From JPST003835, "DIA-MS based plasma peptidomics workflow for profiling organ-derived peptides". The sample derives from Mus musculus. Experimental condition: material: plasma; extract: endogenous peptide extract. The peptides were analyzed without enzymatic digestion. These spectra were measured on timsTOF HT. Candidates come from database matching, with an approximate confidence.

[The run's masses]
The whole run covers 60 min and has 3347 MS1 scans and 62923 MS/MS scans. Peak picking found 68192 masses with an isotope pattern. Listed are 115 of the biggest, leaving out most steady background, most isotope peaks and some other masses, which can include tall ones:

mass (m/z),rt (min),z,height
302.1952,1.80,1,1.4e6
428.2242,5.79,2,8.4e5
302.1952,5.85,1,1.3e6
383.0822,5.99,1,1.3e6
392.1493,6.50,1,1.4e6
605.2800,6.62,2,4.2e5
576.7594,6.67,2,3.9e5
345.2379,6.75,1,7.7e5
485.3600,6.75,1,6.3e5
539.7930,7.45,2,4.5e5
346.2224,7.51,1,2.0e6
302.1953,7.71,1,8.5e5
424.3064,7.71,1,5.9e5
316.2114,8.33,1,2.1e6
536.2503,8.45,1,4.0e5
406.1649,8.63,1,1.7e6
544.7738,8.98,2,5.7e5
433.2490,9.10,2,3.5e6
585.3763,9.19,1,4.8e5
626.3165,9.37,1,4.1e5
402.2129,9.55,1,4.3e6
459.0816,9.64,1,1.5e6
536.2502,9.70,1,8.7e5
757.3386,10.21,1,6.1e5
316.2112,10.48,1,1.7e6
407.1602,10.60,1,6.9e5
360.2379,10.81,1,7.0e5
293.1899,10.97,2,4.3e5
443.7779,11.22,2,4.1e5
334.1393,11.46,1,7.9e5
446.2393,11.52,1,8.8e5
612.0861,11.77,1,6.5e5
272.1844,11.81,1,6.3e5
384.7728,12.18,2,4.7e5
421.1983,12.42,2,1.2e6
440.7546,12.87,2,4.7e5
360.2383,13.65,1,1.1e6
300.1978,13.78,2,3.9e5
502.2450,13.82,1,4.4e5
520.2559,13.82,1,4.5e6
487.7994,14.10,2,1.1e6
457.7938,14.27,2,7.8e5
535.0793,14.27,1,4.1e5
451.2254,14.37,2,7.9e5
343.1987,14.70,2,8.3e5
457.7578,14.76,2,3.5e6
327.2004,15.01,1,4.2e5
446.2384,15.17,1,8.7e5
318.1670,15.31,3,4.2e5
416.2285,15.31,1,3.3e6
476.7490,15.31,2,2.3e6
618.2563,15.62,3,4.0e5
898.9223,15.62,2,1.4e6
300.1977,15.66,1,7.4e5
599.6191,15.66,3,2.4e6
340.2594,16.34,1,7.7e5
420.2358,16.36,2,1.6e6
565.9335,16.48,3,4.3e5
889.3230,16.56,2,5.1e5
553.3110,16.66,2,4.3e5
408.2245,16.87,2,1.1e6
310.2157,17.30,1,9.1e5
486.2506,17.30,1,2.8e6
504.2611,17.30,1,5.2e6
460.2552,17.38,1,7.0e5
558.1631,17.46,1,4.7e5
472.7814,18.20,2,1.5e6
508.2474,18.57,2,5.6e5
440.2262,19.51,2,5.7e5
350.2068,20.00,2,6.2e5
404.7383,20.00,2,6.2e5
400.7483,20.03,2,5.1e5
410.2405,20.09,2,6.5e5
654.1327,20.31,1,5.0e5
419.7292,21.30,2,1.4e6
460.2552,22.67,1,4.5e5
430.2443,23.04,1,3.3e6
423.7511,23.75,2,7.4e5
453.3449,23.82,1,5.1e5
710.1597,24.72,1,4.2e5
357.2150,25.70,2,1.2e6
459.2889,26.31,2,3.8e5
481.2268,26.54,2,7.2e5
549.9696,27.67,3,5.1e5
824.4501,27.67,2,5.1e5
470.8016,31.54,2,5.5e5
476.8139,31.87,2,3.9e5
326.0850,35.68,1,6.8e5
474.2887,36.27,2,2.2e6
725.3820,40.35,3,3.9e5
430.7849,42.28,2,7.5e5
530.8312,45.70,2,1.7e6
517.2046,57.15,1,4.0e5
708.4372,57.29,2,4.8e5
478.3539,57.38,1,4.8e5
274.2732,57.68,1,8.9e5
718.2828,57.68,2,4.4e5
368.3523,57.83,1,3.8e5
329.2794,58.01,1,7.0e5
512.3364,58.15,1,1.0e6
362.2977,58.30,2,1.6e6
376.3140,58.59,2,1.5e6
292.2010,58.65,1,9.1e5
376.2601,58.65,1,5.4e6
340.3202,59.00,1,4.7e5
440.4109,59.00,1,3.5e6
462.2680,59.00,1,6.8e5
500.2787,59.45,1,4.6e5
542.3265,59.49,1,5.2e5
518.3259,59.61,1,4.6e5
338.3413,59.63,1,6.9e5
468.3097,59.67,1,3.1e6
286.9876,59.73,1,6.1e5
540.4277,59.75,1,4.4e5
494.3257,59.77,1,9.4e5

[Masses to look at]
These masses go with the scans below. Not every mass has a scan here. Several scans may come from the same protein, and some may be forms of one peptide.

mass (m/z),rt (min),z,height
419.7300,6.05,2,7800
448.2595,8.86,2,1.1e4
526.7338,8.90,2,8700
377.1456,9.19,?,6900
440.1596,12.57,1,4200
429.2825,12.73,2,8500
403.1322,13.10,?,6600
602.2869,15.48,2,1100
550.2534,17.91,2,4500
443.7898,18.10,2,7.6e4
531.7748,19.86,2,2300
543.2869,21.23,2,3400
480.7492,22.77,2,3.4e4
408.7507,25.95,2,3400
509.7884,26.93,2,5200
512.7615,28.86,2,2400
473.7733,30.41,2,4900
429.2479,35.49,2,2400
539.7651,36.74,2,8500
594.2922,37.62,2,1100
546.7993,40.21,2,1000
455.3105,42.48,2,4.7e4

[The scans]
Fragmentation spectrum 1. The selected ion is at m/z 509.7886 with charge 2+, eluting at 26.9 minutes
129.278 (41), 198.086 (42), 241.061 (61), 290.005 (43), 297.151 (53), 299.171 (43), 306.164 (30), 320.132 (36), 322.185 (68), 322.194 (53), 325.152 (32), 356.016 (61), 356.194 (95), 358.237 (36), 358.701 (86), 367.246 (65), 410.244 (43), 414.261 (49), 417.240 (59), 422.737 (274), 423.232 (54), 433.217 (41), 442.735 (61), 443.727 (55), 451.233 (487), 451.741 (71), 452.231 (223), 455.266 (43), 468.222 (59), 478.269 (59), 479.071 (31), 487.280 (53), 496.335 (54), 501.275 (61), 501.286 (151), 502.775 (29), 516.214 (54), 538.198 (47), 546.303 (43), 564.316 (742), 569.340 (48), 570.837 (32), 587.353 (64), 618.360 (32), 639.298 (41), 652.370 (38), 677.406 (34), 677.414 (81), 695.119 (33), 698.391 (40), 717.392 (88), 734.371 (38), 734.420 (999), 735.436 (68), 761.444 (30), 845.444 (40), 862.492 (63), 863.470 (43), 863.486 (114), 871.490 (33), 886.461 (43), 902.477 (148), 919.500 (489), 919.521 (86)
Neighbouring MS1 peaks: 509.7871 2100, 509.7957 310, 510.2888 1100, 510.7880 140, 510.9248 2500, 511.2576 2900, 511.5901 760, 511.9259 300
Interpreted peaks: 322.185 is y2; 451.233 is y3; 564.316 is y4; 677.406 is y5; 734.420 is y6; 862.492 is y7; 919.500 is y8; 455.266 is b5; 433.217 is y3-H2O; 546.303 is y4-H2O; 717.392 is y6-NH3; 845.444 is y7-NH3; 422.737 is y7-H2O++; 423.232 is y7-NH3++; 902.477 is y8-NH3; 451.741 is y8-NH3++; 325.152 is b4-NH3; 501.275 is precursor-NH3++; 299.171 is internal QGL; 356.194 is internal GQGL
Proposed peptides: {"VGQGLIERF": "99%"}
Source protein: Trafficking protein particle complex subunit 6B (Trappc6b, Q9D289)

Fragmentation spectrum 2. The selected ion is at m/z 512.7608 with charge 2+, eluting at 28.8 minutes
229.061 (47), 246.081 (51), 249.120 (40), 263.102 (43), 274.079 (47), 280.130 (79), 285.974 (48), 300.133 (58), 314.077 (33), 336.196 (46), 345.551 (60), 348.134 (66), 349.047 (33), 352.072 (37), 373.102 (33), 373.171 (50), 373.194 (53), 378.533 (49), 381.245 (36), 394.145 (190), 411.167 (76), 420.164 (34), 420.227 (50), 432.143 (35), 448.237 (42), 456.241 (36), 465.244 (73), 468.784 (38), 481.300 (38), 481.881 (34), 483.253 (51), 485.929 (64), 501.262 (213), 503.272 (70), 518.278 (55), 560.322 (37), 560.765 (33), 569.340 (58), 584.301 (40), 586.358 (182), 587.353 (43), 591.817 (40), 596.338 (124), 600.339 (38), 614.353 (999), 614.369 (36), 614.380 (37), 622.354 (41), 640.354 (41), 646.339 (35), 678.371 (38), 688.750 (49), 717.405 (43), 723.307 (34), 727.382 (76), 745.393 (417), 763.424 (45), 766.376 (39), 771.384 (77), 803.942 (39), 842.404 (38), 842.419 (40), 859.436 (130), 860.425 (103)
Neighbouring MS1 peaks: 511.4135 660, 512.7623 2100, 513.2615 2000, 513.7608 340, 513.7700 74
Interpreted peaks: 280.130 is y2; 411.167 is y3; 373.171 is b3; 501.262 is b4; 614.353 is b5; 745.393 is b6; 373.194 is b6++; 859.436 is b7; 263.102 is y2-NH3; 394.145 is y3-NH3; 763.424 is y6-NH3; 483.253 is b4-H2O; 596.338 is b5-H2O; 727.382 is b6-H2O; 842.404 is b7-NH3; 586.358 is a5
Proposed peptides: {"DEKKLMNF": "99%"}
Source protein: Intraflagellar transport protein 56 (Ift56, Q8BS45)

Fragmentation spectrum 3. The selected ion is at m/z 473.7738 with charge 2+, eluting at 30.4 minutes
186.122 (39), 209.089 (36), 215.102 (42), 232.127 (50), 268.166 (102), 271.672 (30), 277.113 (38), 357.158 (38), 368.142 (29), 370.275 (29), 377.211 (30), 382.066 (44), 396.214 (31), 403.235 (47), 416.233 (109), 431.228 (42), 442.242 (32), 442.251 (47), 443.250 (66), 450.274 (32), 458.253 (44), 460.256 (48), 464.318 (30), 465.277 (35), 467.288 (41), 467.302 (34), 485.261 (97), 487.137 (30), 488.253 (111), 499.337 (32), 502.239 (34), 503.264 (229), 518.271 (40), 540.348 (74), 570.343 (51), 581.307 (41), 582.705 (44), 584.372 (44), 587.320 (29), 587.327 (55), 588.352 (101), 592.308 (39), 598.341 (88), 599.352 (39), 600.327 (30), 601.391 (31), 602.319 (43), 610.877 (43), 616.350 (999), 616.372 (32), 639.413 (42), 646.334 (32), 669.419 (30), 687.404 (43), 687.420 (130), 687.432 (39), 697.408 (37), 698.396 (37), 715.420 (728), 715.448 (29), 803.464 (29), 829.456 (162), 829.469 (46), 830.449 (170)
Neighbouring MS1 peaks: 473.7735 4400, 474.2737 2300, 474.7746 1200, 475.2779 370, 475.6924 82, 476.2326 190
Interpreted peaks: 232.127 is y2; 186.122 is b2; 416.233 is b4; 503.264 is b5; 616.350 is b6; 715.420 is b7; 829.456 is b8; 215.102 is y2-NH3; 268.166 is b3-NH3; 485.261 is b5-H2O; 598.341 is b6-H2O; 697.408 is b7-H2O; 698.396 is b7-NH3; 588.352 is a6; 687.420 is a7
Proposed peptides: {"KGVMSLVNV": "99%"}
Source protein: Rabankyrin-5 (Ankfy1, Q810B6)

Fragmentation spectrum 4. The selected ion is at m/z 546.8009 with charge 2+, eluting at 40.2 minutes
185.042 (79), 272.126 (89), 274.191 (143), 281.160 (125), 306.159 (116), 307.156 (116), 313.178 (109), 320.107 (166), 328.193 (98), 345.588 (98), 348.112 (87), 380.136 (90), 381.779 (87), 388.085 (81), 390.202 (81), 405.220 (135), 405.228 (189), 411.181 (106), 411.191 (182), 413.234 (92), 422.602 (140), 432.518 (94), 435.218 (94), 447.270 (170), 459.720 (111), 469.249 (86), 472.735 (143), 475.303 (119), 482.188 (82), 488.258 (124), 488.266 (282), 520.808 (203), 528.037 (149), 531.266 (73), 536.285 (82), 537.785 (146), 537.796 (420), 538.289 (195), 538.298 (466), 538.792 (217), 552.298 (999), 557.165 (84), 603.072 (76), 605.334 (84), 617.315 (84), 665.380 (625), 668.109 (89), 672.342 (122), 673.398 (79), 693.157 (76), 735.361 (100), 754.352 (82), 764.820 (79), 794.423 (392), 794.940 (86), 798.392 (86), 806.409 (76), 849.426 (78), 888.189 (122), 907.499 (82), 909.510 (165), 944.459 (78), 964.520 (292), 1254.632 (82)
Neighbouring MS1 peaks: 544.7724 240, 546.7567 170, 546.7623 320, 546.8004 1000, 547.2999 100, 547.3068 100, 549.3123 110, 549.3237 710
Interpreted peaks: 274.191 is y2; 405.228 is y3; 552.298 is y4; 665.380 is y5; 794.423 is y6; 907.499 is y7; 964.520 is y8; 488.258 is b8++; 281.160 is b3-H2O; 411.191 is b4-NH3; 537.796 is precursor-H2O++; 538.289 is precursor-NH3++; 390.202 is internal ELF; 435.218 is internal FMR; 538.298 is precursor-H2O++ M+1; 538.792 is precursor-NH3++ M+1
Proposed peptides: {"QGLELFMRV": "99%"}
Source protein: Protein zyg-11 homolog B (Zyg11b, Q3UFS0)

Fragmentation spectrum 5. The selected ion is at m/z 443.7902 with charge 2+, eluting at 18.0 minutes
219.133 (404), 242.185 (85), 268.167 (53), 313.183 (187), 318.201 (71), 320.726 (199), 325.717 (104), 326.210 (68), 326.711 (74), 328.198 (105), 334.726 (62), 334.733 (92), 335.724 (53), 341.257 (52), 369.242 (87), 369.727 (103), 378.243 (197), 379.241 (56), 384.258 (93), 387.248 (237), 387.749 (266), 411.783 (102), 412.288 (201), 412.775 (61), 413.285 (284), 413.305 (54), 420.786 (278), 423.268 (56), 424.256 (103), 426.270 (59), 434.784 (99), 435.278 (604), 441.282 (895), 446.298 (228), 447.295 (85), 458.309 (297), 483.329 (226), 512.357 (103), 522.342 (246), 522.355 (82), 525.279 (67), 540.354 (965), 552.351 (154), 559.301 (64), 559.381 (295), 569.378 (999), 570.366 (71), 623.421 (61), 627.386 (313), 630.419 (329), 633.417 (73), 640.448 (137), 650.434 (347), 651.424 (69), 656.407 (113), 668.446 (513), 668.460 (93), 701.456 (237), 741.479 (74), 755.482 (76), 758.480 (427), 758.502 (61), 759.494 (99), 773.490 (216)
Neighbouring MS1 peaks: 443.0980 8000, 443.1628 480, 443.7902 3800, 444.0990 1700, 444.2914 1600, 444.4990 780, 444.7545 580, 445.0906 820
Interpreted peaks: 219.133 is y2; 318.201 is y3; 446.298 is y4; 559.381 is y5; 630.419 is y6; 701.456 is y7; 758.480 is y8; 328.198 is b4; 441.282 is b5; 569.378 is b6; 668.446 is b7; 334.726 is b7++; 755.482 is b8; 378.243 is b8++; 423.268 is b5-H2O; 424.256 is b5-NH3; 552.351 is b6-NH3; 650.434 is b7-H2O; 651.424 is b7-NH3; 326.210 is b7-NH3++; 369.727 is b8-NH3++; 413.285 is a5; 640.448 is a7; 434.784 is precursor-H2O++; 435.278 is precursor-NH3++; 242.185 is internal LK; 341.257 is internal LKV; 384.258 is internal AALK
Proposed peptides: {"KGAALKVSI": "99%"}
Source protein: UDP-glucuronosyltransferase 2A3 (Ugt2a3, Q8BWQ1)

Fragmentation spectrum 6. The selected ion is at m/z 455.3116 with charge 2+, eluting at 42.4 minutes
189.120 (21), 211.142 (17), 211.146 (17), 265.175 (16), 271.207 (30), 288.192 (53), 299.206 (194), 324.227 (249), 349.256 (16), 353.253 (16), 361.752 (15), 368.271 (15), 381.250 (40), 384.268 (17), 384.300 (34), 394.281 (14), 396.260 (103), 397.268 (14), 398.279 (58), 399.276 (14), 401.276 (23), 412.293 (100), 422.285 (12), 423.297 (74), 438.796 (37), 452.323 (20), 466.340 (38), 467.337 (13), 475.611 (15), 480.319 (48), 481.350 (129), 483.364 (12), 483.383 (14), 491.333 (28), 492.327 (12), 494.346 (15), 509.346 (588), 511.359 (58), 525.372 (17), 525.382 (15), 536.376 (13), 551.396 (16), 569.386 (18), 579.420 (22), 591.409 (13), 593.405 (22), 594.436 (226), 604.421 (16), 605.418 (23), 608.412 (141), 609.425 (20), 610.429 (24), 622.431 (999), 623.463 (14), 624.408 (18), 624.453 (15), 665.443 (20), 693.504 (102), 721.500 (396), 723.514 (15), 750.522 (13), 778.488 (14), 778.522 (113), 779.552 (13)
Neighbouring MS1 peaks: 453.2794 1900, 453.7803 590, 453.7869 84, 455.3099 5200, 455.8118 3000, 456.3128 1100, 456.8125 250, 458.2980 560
Interpreted peaks: 189.120 is y2; 288.192 is y3; 401.276 is y4; 299.206 is b3; 396.260 is b4; 509.346 is b5; 622.431 is b6; 721.500 is b7; 778.522 is b8; 491.333 is b5-H2O; 492.327 is b5-NH3; 604.421 is b6-H2O; 381.250 is b8-NH3++; 481.350 is a5; 594.436 is a6; 693.504 is a7; 750.522 is a8; 211.146 is internal IP; 324.227 is internal IPI; 423.297 is internal PILV; 480.319 is internal PILVG
Proposed peptides: {"KGIPILVGL": "99%"}
Source protein: Catenin delta-1 (Ctnnd1, P30999)

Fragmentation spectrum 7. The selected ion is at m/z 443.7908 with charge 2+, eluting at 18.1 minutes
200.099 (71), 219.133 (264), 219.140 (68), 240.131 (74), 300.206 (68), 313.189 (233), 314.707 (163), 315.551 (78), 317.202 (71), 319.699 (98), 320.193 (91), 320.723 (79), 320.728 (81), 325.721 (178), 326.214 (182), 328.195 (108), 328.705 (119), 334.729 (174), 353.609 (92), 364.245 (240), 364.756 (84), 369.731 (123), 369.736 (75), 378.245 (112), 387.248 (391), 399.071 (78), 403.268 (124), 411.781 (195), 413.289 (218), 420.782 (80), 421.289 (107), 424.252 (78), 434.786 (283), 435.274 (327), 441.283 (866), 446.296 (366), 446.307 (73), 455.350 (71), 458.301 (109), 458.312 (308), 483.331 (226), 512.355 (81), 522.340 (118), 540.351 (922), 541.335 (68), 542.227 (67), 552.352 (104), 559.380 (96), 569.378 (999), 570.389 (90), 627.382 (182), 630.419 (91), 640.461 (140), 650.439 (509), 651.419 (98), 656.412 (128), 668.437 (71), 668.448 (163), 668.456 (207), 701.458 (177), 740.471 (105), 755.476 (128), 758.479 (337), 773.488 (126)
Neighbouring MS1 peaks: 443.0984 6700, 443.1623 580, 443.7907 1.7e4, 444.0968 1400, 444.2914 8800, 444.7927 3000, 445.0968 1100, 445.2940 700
The same precursor as scan 5 and at about the same time. Recurring here: scan 5's b8, b8++, y2, y4, y5, y6, y7 and y8.
Interpreted peaks: 219.133 is y2; 446.296 is y4; 559.380 is y5; 630.419 is y6; 701.458 is y7; 758.479 is y8; 328.195 is b4; 441.283 is b5; 569.378 is b6; 668.448 is b7; 334.729 is b7++; 755.476 is b8; 378.245 is b8++; 740.471 is y8-H2O; 240.131 is b3-NH3; 424.252 is b5-NH3; 552.352 is b6-NH3; 650.439 is b7-H2O; 651.419 is b7-NH3; 325.721 is b7-H2O++; 326.214 is b7-NH3++; 369.731 is b8-NH3++; 300.206 is a4; 413.289 is a5; 434.786 is precursor-H2O++; 435.274 is precursor-NH3++; 313.189 is internal GAAL
Proposed peptides: {"KGAALKVSI": "99%"}
Source protein: UDP-glucuronosyltransferase 2A3 (Ugt2a3, Q8BWQ1)

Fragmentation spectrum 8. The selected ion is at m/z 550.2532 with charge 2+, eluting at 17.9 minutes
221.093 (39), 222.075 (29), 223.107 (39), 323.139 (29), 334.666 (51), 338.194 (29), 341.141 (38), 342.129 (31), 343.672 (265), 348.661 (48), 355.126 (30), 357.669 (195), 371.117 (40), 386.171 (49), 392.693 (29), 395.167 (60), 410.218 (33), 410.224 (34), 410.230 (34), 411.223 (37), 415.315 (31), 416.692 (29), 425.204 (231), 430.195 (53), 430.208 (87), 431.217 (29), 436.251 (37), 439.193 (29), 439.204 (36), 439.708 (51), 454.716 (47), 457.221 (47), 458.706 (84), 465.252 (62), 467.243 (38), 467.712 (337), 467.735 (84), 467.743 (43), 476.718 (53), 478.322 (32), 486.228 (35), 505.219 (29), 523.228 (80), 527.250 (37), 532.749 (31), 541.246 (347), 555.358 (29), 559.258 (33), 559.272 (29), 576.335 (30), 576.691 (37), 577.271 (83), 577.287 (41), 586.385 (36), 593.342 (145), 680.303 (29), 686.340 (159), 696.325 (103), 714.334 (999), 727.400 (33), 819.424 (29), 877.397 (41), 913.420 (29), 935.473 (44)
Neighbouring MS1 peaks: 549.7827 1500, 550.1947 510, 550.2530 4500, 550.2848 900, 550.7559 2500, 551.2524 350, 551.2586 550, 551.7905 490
Interpreted peaks: 223.107 is y2; 386.171 is y3; 523.228 is y4; 913.420 is y7; 457.221 is y7++; 430.208 is b4; 577.271 is b5; 714.334 is b6; 357.669 is b6++; 877.397 is b7; 439.204 is b7++; 467.712 is b8++; 505.219 is y4-H2O; 476.718 is y8-H2O++; 559.258 is b5-H2O; 696.325 is b6-H2O; 348.661 is b6-H2O++; 430.195 is b7-H2O++; 458.706 is b8-H2O++; 686.340 is a6; 541.246 is precursor-H2O++; 221.093 is internal YG
Proposed peptides: {"EGSRFHYGF": "99%"}
Source protein: Epoxide hydrolase 1 (Ephx1, Q9D379)

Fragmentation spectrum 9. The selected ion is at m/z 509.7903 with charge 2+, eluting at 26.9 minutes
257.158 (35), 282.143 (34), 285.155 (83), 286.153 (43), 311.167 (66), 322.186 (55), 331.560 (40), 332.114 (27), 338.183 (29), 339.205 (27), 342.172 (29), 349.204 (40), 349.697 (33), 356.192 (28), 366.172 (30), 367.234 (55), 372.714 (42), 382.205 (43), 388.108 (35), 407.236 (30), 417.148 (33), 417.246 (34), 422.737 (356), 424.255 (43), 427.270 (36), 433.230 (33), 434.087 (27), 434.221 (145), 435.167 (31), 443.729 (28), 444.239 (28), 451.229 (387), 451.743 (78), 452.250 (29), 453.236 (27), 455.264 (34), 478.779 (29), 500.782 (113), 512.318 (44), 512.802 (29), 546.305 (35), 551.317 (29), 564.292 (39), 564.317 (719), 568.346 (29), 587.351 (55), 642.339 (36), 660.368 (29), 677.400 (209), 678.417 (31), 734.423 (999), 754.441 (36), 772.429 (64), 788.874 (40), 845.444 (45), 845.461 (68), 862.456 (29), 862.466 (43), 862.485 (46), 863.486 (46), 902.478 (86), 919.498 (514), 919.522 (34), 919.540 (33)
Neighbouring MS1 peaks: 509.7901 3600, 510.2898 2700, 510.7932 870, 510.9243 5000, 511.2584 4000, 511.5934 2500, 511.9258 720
Same precursor as scan 1 and at about the same time. Shared peaks include scan 1's b5, y2, y3, y4, y5, y6, y7 and y8.
Interpreted peaks: 322.186 is y2; 451.229 is y3; 564.317 is y4; 677.400 is y5; 339.205 is y5++; 734.423 is y6; 862.485 is y7; 919.498 is y8; 285.155 is b3; 342.172 is b4; 455.264 is b5; 568.346 is b6; 546.305 is y4-H2O; 660.368 is y5-NH3; 845.444 is y7-NH3; 422.737 is y7-H2O++; 902.478 is y8-NH3; 451.743 is y8-NH3++; 551.317 is b6-NH3; 257.158 is a3; 427.270 is a5; 500.782 is precursor-H2O++; 286.153 is internal ER; 356.192 is internal GQGL; 512.318 is internal LIER; 863.486 is y7 M+1
Proposed peptides: {"VGQGLIERF": "99%"}
Source protein: Trafficking protein particle complex subunit 6B (Trappc6b, Q9D289)

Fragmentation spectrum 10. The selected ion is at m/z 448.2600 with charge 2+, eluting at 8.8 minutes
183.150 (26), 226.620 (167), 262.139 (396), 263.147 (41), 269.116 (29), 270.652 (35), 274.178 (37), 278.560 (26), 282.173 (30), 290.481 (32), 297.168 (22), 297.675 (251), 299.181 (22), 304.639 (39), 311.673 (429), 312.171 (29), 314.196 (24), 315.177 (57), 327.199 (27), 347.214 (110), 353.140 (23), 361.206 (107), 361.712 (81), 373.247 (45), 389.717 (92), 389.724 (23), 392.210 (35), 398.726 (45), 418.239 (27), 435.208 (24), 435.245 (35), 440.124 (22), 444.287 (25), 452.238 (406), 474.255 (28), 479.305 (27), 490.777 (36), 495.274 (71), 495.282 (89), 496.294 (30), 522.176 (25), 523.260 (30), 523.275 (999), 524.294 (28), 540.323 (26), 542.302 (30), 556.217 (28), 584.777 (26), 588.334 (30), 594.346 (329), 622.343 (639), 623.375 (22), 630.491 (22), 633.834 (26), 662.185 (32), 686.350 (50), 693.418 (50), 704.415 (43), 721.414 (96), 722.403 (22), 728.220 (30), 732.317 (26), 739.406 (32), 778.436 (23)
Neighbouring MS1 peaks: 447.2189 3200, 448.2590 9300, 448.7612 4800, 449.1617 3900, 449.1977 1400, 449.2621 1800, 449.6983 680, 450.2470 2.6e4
Interpreted peaks: 274.178 is y3; 373.247 is y4; 444.287 is y5; 739.406 is y8; 315.177 is b3; 452.238 is b4; 226.620 is b4++; 523.275 is b5; 262.139 is b5++; 622.343 is b6; 311.673 is b6++; 721.414 is b7; 361.206 is b7++; 778.436 is b8; 389.717 is b8++; 297.168 is b3-H2O; 435.208 is b4-NH3; 495.282 is a5; 594.346 is a6; 693.418 is a7
Proposed peptides: {"RGTHAVVGV": "99%"}
Source protein: SPRY domain-containing SOCS box protein 1 (Spsb1, Q9D5L7) (or a close relative)

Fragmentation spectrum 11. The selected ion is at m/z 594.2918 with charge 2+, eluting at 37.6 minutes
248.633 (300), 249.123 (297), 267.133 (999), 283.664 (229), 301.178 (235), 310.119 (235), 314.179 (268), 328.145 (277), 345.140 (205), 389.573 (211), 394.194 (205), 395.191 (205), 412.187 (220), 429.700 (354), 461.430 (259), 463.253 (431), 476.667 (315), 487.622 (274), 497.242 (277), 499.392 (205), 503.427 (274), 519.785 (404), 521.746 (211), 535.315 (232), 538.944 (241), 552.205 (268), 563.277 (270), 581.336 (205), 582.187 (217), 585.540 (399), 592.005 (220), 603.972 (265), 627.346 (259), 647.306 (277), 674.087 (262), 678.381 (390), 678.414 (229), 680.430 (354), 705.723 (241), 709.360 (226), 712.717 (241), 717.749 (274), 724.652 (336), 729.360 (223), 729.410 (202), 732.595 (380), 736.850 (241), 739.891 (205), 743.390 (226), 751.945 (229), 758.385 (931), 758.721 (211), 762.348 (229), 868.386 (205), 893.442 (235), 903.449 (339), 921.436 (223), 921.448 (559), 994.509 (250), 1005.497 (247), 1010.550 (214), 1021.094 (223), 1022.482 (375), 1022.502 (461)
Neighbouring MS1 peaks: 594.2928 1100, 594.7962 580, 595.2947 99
Interpreted peaks: 267.133 is y2; 627.346 is b5; 314.179 is b5++; 758.385 is b6; 921.448 is b7; 1022.502 is b8; 249.123 is y2-H2O; 412.187 is y3-H2O; 463.253 is y7-H2O++; 497.242 is b4-NH3; 248.633 is b4-H2O++; 903.449 is b7-H2O
Proposed peptides: {"EDIRLMYTF": "90%"}
Source protein: Isoleucine--tRNA ligase, cytoplasmic (Iars1, Q8BU30)

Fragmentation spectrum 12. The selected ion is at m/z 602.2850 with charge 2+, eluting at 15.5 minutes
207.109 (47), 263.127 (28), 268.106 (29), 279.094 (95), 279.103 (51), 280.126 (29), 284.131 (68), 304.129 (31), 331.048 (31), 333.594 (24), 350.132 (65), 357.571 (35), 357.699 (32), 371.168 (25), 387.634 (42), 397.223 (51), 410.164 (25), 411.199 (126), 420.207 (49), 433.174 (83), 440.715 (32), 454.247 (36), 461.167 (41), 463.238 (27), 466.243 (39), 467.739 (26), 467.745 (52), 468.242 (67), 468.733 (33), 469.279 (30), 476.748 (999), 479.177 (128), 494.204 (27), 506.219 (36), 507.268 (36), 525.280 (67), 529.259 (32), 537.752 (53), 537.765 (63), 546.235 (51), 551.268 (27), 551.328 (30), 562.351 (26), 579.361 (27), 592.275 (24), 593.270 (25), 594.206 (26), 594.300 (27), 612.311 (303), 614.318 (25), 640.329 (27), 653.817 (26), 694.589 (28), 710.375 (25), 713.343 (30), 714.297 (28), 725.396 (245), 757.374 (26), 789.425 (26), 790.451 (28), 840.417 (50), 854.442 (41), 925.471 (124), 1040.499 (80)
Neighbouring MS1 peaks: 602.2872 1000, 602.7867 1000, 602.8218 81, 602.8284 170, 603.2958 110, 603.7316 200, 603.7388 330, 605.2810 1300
Interpreted peaks: 284.131 is y2; 397.223 is y3; 525.280 is y4; 612.311 is y5; 725.396 is y6; 854.442 is y7; 925.471 is y8; 463.238 is y8++; 1040.499 is y9; 279.094 is b2; 350.132 is b3; 479.177 is b4; 529.259 is b9++; 507.268 is y4-H2O; 594.300 is y5-H2O; 461.167 is b4-H2O; 593.270 is precursor-H2O++; 466.243 is internal SQIH
Proposed peptides: {"YDAEISQIHQ": "99%"}
Source protein: Keratin, type II cytoskeletal 2 epidermal (KRT2, P35908, Homo sapiens) (or a close relative), a common contaminant

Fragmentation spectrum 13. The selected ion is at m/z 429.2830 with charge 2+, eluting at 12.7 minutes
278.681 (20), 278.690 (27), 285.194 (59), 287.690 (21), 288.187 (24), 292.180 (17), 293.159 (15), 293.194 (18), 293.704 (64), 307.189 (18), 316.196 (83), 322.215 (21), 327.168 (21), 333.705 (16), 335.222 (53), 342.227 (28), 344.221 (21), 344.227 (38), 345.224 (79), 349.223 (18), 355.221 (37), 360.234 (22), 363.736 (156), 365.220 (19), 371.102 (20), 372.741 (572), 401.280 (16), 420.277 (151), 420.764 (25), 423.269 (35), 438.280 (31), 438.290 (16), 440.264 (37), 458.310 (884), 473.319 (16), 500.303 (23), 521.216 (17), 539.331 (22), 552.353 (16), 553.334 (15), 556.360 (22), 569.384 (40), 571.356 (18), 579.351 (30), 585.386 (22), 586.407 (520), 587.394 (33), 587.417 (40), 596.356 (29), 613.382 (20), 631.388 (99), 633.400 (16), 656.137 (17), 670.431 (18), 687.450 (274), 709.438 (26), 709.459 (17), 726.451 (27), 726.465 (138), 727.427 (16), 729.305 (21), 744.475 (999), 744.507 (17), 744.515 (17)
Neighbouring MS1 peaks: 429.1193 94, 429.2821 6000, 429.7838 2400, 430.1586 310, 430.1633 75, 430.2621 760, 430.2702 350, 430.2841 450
Interpreted peaks: 401.280 is y3; 458.310 is y4; 586.407 is y5; 293.704 is y5++; 687.450 is y6; 344.227 is y6++; 744.475 is y7; 372.741 is y7++; 613.382 is b6; 307.189 is b6++; 726.465 is b7; 363.736 is b7++; 569.384 is y5-NH3; 285.194 is y5-NH3++; 670.431 is y6-NH3; 335.222 is y6-H2O++; 596.356 is b6-NH3; 709.438 is b7-NH3; 355.221 is b7-NH3++; 585.386 is a6; 420.277 is precursor-H2O++; 420.764 is precursor-NH3++; 342.227 is internal KGR
Proposed peptides: {"IGTKGRLI": "95%"}
Source protein: Vigilin (Hdlbp, Q8VDJ3)

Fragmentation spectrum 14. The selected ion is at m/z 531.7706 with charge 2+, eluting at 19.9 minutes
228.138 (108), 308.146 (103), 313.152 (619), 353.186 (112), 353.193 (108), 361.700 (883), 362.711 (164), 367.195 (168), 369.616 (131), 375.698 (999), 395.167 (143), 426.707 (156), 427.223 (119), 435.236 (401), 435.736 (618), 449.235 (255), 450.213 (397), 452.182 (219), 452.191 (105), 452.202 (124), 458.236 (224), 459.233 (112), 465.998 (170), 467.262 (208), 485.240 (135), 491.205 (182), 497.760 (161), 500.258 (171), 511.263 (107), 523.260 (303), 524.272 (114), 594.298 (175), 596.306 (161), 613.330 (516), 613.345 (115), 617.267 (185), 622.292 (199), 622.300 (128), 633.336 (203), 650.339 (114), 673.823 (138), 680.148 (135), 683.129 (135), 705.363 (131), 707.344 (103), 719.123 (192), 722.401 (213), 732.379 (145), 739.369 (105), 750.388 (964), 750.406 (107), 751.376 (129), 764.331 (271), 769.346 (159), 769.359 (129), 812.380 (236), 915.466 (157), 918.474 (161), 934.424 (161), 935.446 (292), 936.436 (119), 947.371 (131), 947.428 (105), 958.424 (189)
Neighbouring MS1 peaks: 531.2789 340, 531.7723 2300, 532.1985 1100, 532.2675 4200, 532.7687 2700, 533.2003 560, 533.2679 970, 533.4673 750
Interpreted peaks: 313.152 is y2; 450.213 is y3; 764.331 is y6; 934.424 is y8; 613.330 is b6; 750.388 is b7; 375.698 is b7++; 449.235 is b8++; 467.262 is b5-NH3; 596.306 is b6-NH3; 732.379 is b7-H2O; 523.260 is precursor-NH3++; 395.167 is internal QEH; 452.191 is internal GQEH
Proposed peptides: {"KGIGQEHFF": "99%"}
Source protein: A-kinase anchor protein 8 (Akap8, Q9DBR0)

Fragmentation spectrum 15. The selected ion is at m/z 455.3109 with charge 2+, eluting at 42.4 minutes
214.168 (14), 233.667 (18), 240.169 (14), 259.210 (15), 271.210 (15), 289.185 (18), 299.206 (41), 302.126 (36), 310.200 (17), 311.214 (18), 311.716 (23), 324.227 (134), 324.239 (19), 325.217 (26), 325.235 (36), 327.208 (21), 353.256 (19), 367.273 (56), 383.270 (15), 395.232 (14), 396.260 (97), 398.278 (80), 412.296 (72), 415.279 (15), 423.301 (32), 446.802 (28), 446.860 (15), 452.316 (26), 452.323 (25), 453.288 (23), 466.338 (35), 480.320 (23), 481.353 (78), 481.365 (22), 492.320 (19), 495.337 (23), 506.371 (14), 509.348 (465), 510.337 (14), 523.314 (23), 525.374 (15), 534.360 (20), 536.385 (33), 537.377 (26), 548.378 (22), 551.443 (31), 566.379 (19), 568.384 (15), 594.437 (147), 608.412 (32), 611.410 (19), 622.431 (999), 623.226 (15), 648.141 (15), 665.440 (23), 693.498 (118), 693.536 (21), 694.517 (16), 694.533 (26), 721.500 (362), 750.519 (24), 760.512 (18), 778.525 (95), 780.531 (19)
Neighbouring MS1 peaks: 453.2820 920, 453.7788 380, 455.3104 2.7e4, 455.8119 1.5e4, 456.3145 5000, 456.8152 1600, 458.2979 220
Same precursor as scan 6 and at about the same time. The peaks in common include that scan's b3, b4, b5, b6, b7 and b8.
Interpreted peaks: 611.410 is y6; 299.206 is b3; 396.260 is b4; 509.348 is b5; 622.431 is b6; 311.716 is b6++; 721.500 is b7; 778.525 is b8; 492.320 is b5-NH3; 760.512 is b8-H2O; 271.210 is a3; 481.353 is a5; 594.437 is a6; 693.498 is a7; 750.519 is a8; 446.802 is precursor-NH3++; 324.227 is internal IPI; 480.320 is internal PILVG
Proposed peptides: {"KGIPILVGL": "98%"}
Source protein: Catenin delta-1 (Ctnnd1, P30999)

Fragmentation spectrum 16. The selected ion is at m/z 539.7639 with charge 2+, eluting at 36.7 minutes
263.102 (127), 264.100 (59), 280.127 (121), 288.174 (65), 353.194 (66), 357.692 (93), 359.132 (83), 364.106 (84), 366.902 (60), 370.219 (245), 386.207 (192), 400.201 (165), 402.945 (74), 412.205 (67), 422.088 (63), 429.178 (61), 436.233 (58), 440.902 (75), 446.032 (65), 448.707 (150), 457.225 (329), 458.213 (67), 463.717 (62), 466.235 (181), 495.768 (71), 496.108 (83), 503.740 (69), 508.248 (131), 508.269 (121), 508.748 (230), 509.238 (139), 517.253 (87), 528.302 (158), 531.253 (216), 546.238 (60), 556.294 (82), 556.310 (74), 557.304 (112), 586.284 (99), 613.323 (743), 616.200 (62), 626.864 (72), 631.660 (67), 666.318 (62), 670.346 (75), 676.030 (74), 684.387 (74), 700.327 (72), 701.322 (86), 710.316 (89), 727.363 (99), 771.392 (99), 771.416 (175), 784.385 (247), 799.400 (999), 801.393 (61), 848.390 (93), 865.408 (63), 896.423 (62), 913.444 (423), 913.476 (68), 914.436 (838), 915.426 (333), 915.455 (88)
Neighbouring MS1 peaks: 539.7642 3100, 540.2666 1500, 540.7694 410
Interpreted peaks: 280.127 is y2; 865.408 is y6; 370.219 is b4; 556.294 is b5; 613.323 is b6; 799.400 is b7; 400.201 is b7++; 913.444 is b8; 457.225 is b8++; 263.102 is y2-NH3; 848.390 is y6-NH3; 353.194 is b4-NH3; 896.423 is b8-NH3; 448.707 is b8-NH3++; 528.302 is a5; 531.253 is precursor-NH3++; 586.284 is internal RWGW
Proposed peptides: {"GGVRWGWNF": "99%"}
Source protein: Zinc finger protein 746 (Znf746, Q3U133)

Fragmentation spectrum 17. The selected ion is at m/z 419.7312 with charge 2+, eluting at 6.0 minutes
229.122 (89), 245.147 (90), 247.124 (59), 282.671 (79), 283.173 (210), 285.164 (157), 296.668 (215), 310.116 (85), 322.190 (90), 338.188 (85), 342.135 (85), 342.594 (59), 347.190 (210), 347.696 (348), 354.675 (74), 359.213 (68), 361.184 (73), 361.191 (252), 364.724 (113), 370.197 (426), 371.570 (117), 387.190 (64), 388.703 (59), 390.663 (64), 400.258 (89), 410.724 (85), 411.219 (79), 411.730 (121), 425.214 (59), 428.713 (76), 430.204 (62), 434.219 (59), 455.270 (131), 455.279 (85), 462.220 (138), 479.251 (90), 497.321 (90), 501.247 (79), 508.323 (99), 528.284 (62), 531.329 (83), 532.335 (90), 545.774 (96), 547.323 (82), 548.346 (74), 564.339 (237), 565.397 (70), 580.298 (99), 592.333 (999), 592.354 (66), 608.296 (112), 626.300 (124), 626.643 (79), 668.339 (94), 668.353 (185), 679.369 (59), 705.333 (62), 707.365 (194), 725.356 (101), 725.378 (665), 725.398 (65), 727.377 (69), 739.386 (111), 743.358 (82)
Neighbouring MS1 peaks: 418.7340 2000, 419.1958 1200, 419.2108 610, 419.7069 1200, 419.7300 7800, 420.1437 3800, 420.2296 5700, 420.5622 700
Interpreted peaks: 247.124 is y2; 668.353 is y6; 725.378 is y7; 455.270 is b5; 592.333 is b6; 296.668 is b6++; 361.191 is b7++; 229.122 is y2-H2O; 707.365 is y7-H2O; 354.675 is y7-NH3++; 564.339 is a6; 410.724 is precursor-H2O++; 411.219 is precursor-NH3++
Proposed peptides: {"LGARGHEV": "99%"}
Source protein: UDP-glucuronosyltransferase 2A3 (Ugt2a3, Q8BWQ1)

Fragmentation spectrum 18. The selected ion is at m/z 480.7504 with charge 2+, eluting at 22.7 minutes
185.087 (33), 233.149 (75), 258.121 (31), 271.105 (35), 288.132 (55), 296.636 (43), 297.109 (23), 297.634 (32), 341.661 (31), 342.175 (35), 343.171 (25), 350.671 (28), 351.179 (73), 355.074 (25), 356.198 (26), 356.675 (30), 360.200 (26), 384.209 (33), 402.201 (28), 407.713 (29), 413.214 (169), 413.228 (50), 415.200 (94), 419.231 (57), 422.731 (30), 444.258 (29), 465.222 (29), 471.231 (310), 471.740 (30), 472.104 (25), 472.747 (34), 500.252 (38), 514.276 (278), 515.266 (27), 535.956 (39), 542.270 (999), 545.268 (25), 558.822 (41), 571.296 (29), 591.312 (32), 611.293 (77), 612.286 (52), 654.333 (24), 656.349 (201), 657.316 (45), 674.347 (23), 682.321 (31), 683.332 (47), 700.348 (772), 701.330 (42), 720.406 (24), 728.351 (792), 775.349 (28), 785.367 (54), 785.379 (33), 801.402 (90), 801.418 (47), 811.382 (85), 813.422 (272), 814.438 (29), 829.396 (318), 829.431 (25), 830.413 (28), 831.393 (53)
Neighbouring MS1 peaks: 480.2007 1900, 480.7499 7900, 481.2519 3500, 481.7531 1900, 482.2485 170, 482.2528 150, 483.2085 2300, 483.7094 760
Interpreted peaks: 233.149 is y2; 419.231 is y3; 343.171 is b3; 471.231 is b4; 542.270 is b5; 728.351 is b6; 829.396 is b7; 415.200 is b7++; 811.382 is b7-H2O; 514.276 is a5; 700.348 is a6; 801.402 is a7; 471.740 is precursor-H2O++
Proposed peptides: {"RGEQAWTL": "99%"}
Source protein: Protein zyg-11 homolog B (Zyg11b, Q3UFS0)

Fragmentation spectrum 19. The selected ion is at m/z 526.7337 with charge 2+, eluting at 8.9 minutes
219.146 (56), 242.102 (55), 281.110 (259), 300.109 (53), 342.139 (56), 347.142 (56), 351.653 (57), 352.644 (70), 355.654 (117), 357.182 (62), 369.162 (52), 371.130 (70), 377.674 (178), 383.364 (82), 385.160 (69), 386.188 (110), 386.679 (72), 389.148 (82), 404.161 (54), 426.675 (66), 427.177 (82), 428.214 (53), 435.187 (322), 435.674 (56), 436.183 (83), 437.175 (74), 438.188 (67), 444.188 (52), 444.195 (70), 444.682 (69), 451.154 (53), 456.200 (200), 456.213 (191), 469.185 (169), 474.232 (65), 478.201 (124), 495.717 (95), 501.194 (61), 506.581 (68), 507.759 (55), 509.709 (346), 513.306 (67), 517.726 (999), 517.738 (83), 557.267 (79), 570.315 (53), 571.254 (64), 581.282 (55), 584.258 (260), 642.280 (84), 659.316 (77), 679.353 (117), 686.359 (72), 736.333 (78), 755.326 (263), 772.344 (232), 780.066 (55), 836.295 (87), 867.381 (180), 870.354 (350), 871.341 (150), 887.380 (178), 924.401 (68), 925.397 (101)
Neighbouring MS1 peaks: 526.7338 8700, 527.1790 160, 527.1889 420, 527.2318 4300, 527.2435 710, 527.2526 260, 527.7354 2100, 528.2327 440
Interpreted peaks: 281.110 is y2; 736.333 is y6; 867.381 is y7; 924.401 is y8; 772.344 is b7; 386.679 is b7++; 887.380 is b8; 444.195 is b8++; 456.200 is b4-NH3; 584.258 is b5-NH3; 755.326 is b7-NH3; 377.674 is b7-H2O++; 870.354 is b8-NH3; 435.187 is b8-H2O++; 435.674 is b8-NH3++; 517.726 is precursor-H2O++
Proposed peptides: {"QGMRQGNDF": "99%"}
Source protein: Mitochondrial peptide methionine sulfoxide reductase (Msra, Q9D6Y7)

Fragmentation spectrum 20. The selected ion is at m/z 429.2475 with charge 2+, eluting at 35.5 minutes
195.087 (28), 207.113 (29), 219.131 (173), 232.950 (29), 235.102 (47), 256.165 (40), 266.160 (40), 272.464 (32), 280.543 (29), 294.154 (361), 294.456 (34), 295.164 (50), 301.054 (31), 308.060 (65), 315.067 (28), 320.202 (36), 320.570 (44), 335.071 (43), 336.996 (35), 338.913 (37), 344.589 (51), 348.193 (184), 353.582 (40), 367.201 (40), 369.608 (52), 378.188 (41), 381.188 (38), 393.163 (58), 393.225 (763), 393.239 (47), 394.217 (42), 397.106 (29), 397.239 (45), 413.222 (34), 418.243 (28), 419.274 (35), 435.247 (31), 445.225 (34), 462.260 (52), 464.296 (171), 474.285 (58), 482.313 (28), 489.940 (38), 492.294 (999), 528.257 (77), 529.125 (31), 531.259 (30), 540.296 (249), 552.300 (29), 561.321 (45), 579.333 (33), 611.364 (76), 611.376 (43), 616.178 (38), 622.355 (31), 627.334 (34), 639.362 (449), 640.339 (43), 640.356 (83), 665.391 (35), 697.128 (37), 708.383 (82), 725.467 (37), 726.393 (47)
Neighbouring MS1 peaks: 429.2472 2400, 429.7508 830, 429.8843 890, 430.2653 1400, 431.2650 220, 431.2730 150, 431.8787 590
Interpreted peaks: 219.131 is y2; 195.087 is b2; 294.154 is b3; 393.225 is b4; 492.294 is b5; 639.362 is b6; 726.393 is b7; 348.193 is y3-H2O; 474.285 is b5-H2O; 708.383 is b7-H2O; 266.160 is a3; 464.296 is a5; 611.364 is a6; 256.165 is internal GVV
Proposed peptides: {"HGVVVFSL": "99%"}
Source protein: UDP-glucuronosyltransferase 2A3 (Ugt2a3, Q8BWQ1) (or a close relative)

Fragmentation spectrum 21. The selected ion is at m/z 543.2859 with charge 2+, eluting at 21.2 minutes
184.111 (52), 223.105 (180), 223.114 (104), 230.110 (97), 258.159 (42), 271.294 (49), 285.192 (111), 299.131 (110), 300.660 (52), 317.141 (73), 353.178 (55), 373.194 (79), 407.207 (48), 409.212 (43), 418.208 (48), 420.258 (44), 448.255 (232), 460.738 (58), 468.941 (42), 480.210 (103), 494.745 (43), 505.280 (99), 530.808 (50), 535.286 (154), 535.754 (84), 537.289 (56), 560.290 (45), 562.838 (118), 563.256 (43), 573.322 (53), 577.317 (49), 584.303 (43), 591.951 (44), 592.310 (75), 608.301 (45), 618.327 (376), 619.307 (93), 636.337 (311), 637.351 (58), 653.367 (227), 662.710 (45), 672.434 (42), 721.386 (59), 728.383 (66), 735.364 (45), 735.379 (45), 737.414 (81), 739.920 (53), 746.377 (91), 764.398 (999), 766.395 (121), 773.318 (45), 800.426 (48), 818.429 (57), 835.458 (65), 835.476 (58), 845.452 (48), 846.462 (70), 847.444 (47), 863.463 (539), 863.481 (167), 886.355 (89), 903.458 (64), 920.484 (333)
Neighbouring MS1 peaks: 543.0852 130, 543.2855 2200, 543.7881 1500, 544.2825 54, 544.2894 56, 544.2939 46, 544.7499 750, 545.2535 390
Interpreted peaks: 223.105 is y2; 285.192 is b3; 448.255 is b4; 535.286 is b5; 636.337 is b6; 764.398 is b7; 863.463 is b8; 920.484 is b9; 618.327 is b6-H2O; 619.307 is b6-NH3; 746.377 is b7-H2O; 845.452 is b8-H2O; 903.458 is b9-NH3; 420.258 is a4; 480.210 is internal YSTQ
Proposed peptides: {"KGVYSTQVGF": "99%"}
Source protein: Mitochondrial peptide methionine sulfoxide reductase (Msra, Q9D6Y7)

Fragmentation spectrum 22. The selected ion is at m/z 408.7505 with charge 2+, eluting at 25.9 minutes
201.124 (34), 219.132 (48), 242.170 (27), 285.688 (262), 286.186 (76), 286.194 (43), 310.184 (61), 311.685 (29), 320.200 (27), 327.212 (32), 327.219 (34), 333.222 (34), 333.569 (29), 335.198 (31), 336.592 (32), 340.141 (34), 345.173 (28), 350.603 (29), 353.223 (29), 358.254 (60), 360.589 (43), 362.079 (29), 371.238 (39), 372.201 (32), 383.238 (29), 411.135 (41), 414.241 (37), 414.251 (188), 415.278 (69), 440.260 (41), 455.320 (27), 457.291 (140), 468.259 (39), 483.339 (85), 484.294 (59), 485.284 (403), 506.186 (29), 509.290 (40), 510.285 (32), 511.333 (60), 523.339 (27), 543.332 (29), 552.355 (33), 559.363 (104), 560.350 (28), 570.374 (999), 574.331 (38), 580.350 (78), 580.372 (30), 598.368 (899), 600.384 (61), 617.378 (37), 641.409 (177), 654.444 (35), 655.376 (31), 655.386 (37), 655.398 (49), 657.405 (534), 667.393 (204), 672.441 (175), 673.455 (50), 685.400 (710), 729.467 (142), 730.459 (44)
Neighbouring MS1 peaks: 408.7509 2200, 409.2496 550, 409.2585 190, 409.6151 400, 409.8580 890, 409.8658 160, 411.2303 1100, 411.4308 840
Interpreted peaks: 219.132 is y2; 559.363 is y5; 672.441 is y6; 729.467 is y7; 414.251 is b4; 485.284 is b5; 598.368 is b6; 685.400 is b7; 201.124 is y2-H2O; 468.259 is b5-NH3; 580.350 is b6-H2O; 667.393 is b7-H2O; 457.291 is a5; 570.374 is a6; 657.405 is a7; 327.212 is internal GLR
Proposed peptides: {"SGLRALSI": "99%"}
Source protein: Protein zyg-11 homolog B (Zyg11b, Q3UFS0)

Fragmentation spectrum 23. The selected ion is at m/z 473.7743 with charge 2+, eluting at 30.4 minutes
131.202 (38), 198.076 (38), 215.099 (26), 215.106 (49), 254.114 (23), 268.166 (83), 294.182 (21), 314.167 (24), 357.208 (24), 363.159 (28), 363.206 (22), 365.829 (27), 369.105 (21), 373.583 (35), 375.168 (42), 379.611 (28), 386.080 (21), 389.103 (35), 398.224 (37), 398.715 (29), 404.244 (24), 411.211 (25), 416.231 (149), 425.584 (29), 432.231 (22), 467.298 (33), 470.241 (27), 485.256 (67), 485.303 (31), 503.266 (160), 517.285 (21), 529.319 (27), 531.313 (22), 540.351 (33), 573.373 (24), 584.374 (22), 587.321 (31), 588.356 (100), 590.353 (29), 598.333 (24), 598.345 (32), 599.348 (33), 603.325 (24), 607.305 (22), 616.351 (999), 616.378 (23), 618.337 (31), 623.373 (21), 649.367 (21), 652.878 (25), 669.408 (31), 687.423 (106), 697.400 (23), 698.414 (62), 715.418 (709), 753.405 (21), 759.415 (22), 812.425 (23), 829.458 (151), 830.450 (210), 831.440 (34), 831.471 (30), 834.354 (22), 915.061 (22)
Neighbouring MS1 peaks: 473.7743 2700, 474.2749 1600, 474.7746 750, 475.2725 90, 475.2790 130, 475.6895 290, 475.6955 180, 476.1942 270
The same precursor as scan 3 and at about the same time. Recurring here: that scan's b4, b5, b6, b7 and b8.
Interpreted peaks: 531.313 is y5; 416.231 is b4; 503.266 is b5; 616.351 is b6; 715.418 is b7; 829.458 is b8; 215.106 is y2-NH3; 314.167 is y3-NH3; 268.166 is b3-NH3; 398.224 is b4-H2O; 485.256 is b5-H2O; 598.333 is b6-H2O; 697.400 is b7-H2O; 812.425 is b8-NH3; 588.356 is a6; 687.423 is a7; 375.168 is internal GVMS
Proposed peptides: {"KGVMSLVNV": "99%"}
Source protein: Rabankyrin-5 (Ankfy1, Q810B6)

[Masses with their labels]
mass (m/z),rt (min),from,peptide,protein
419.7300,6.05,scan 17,LGARGHEV,Ugt2a3
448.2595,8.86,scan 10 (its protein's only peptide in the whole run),RGTHAVVGV,Spsb1 (or a close relative) (rests on one peptide)
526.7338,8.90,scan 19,QGMRQGNDF,Msra
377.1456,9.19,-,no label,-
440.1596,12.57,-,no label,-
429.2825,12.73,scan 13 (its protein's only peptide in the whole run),IGTKGRLI,Hdlbp (rests on one peptide)
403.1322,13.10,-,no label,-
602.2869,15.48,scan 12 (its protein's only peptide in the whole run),YDAEISQIHQ,"KRT2 of Homo sapiens (or a close relative), a contaminant (rests on one peptide)"
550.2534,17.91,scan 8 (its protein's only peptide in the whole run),EGSRFHYGF,Ephx1 (rests on one peptide)
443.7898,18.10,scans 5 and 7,KGAALKVSI,Ugt2a3
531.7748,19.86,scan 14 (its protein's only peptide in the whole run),KGIGQEHFF,Akap8 (rests on one peptide)
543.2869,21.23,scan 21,KGVYSTQVGF,Msra
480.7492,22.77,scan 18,RGEQAWTL,Zyg11b
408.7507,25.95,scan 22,SGLRALSI,Zyg11b
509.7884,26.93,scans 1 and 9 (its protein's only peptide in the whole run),VGQGLIERF,Trappc6b (rests on one peptide)
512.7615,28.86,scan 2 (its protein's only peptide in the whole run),DEKKLMNF,Ift56 (rests on one peptide)
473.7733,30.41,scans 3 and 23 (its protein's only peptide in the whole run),KGVMSLVNV,Ankfy1 (rests on one peptide)
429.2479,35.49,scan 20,HGVVVFSL,Ugt2a3 (or a close relative)
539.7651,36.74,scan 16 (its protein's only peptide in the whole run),GGVRWGWNF,Znf746 (rests on one peptide)
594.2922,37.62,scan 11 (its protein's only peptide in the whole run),EDIRLMYTF,Iars1 (rests on one peptide)
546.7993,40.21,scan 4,QGLELFMRV,Zyg11b
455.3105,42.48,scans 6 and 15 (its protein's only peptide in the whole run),KGIPILVGL,Ctnnd1 (rests on one peptide)

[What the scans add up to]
- Scans 4, 18 and 22: 3 peptides of Protein zyg-11 homolog B (Zyg11b, Q3UFS0). These scans cover residues 162-169, 539-547 and 612-619 of its 744 residues.
- Scans 5, 7, 17 and 20: 3 peptides of UDP-glucuronosyltransferase 2A3 (Ugt2a3, Q8BWQ1). These scans cover residues 46-53, 302-309 and 409-417 of its 534 residues. 1 of the peptides could also come from a close relative.
- Scans 19 and 21: 2 peptides of Mitochondrial peptide methionine sulfoxide reductase (Msra, Q9D6Y7). These scans cover residues 84-93 and 143-151 of its 233 residues.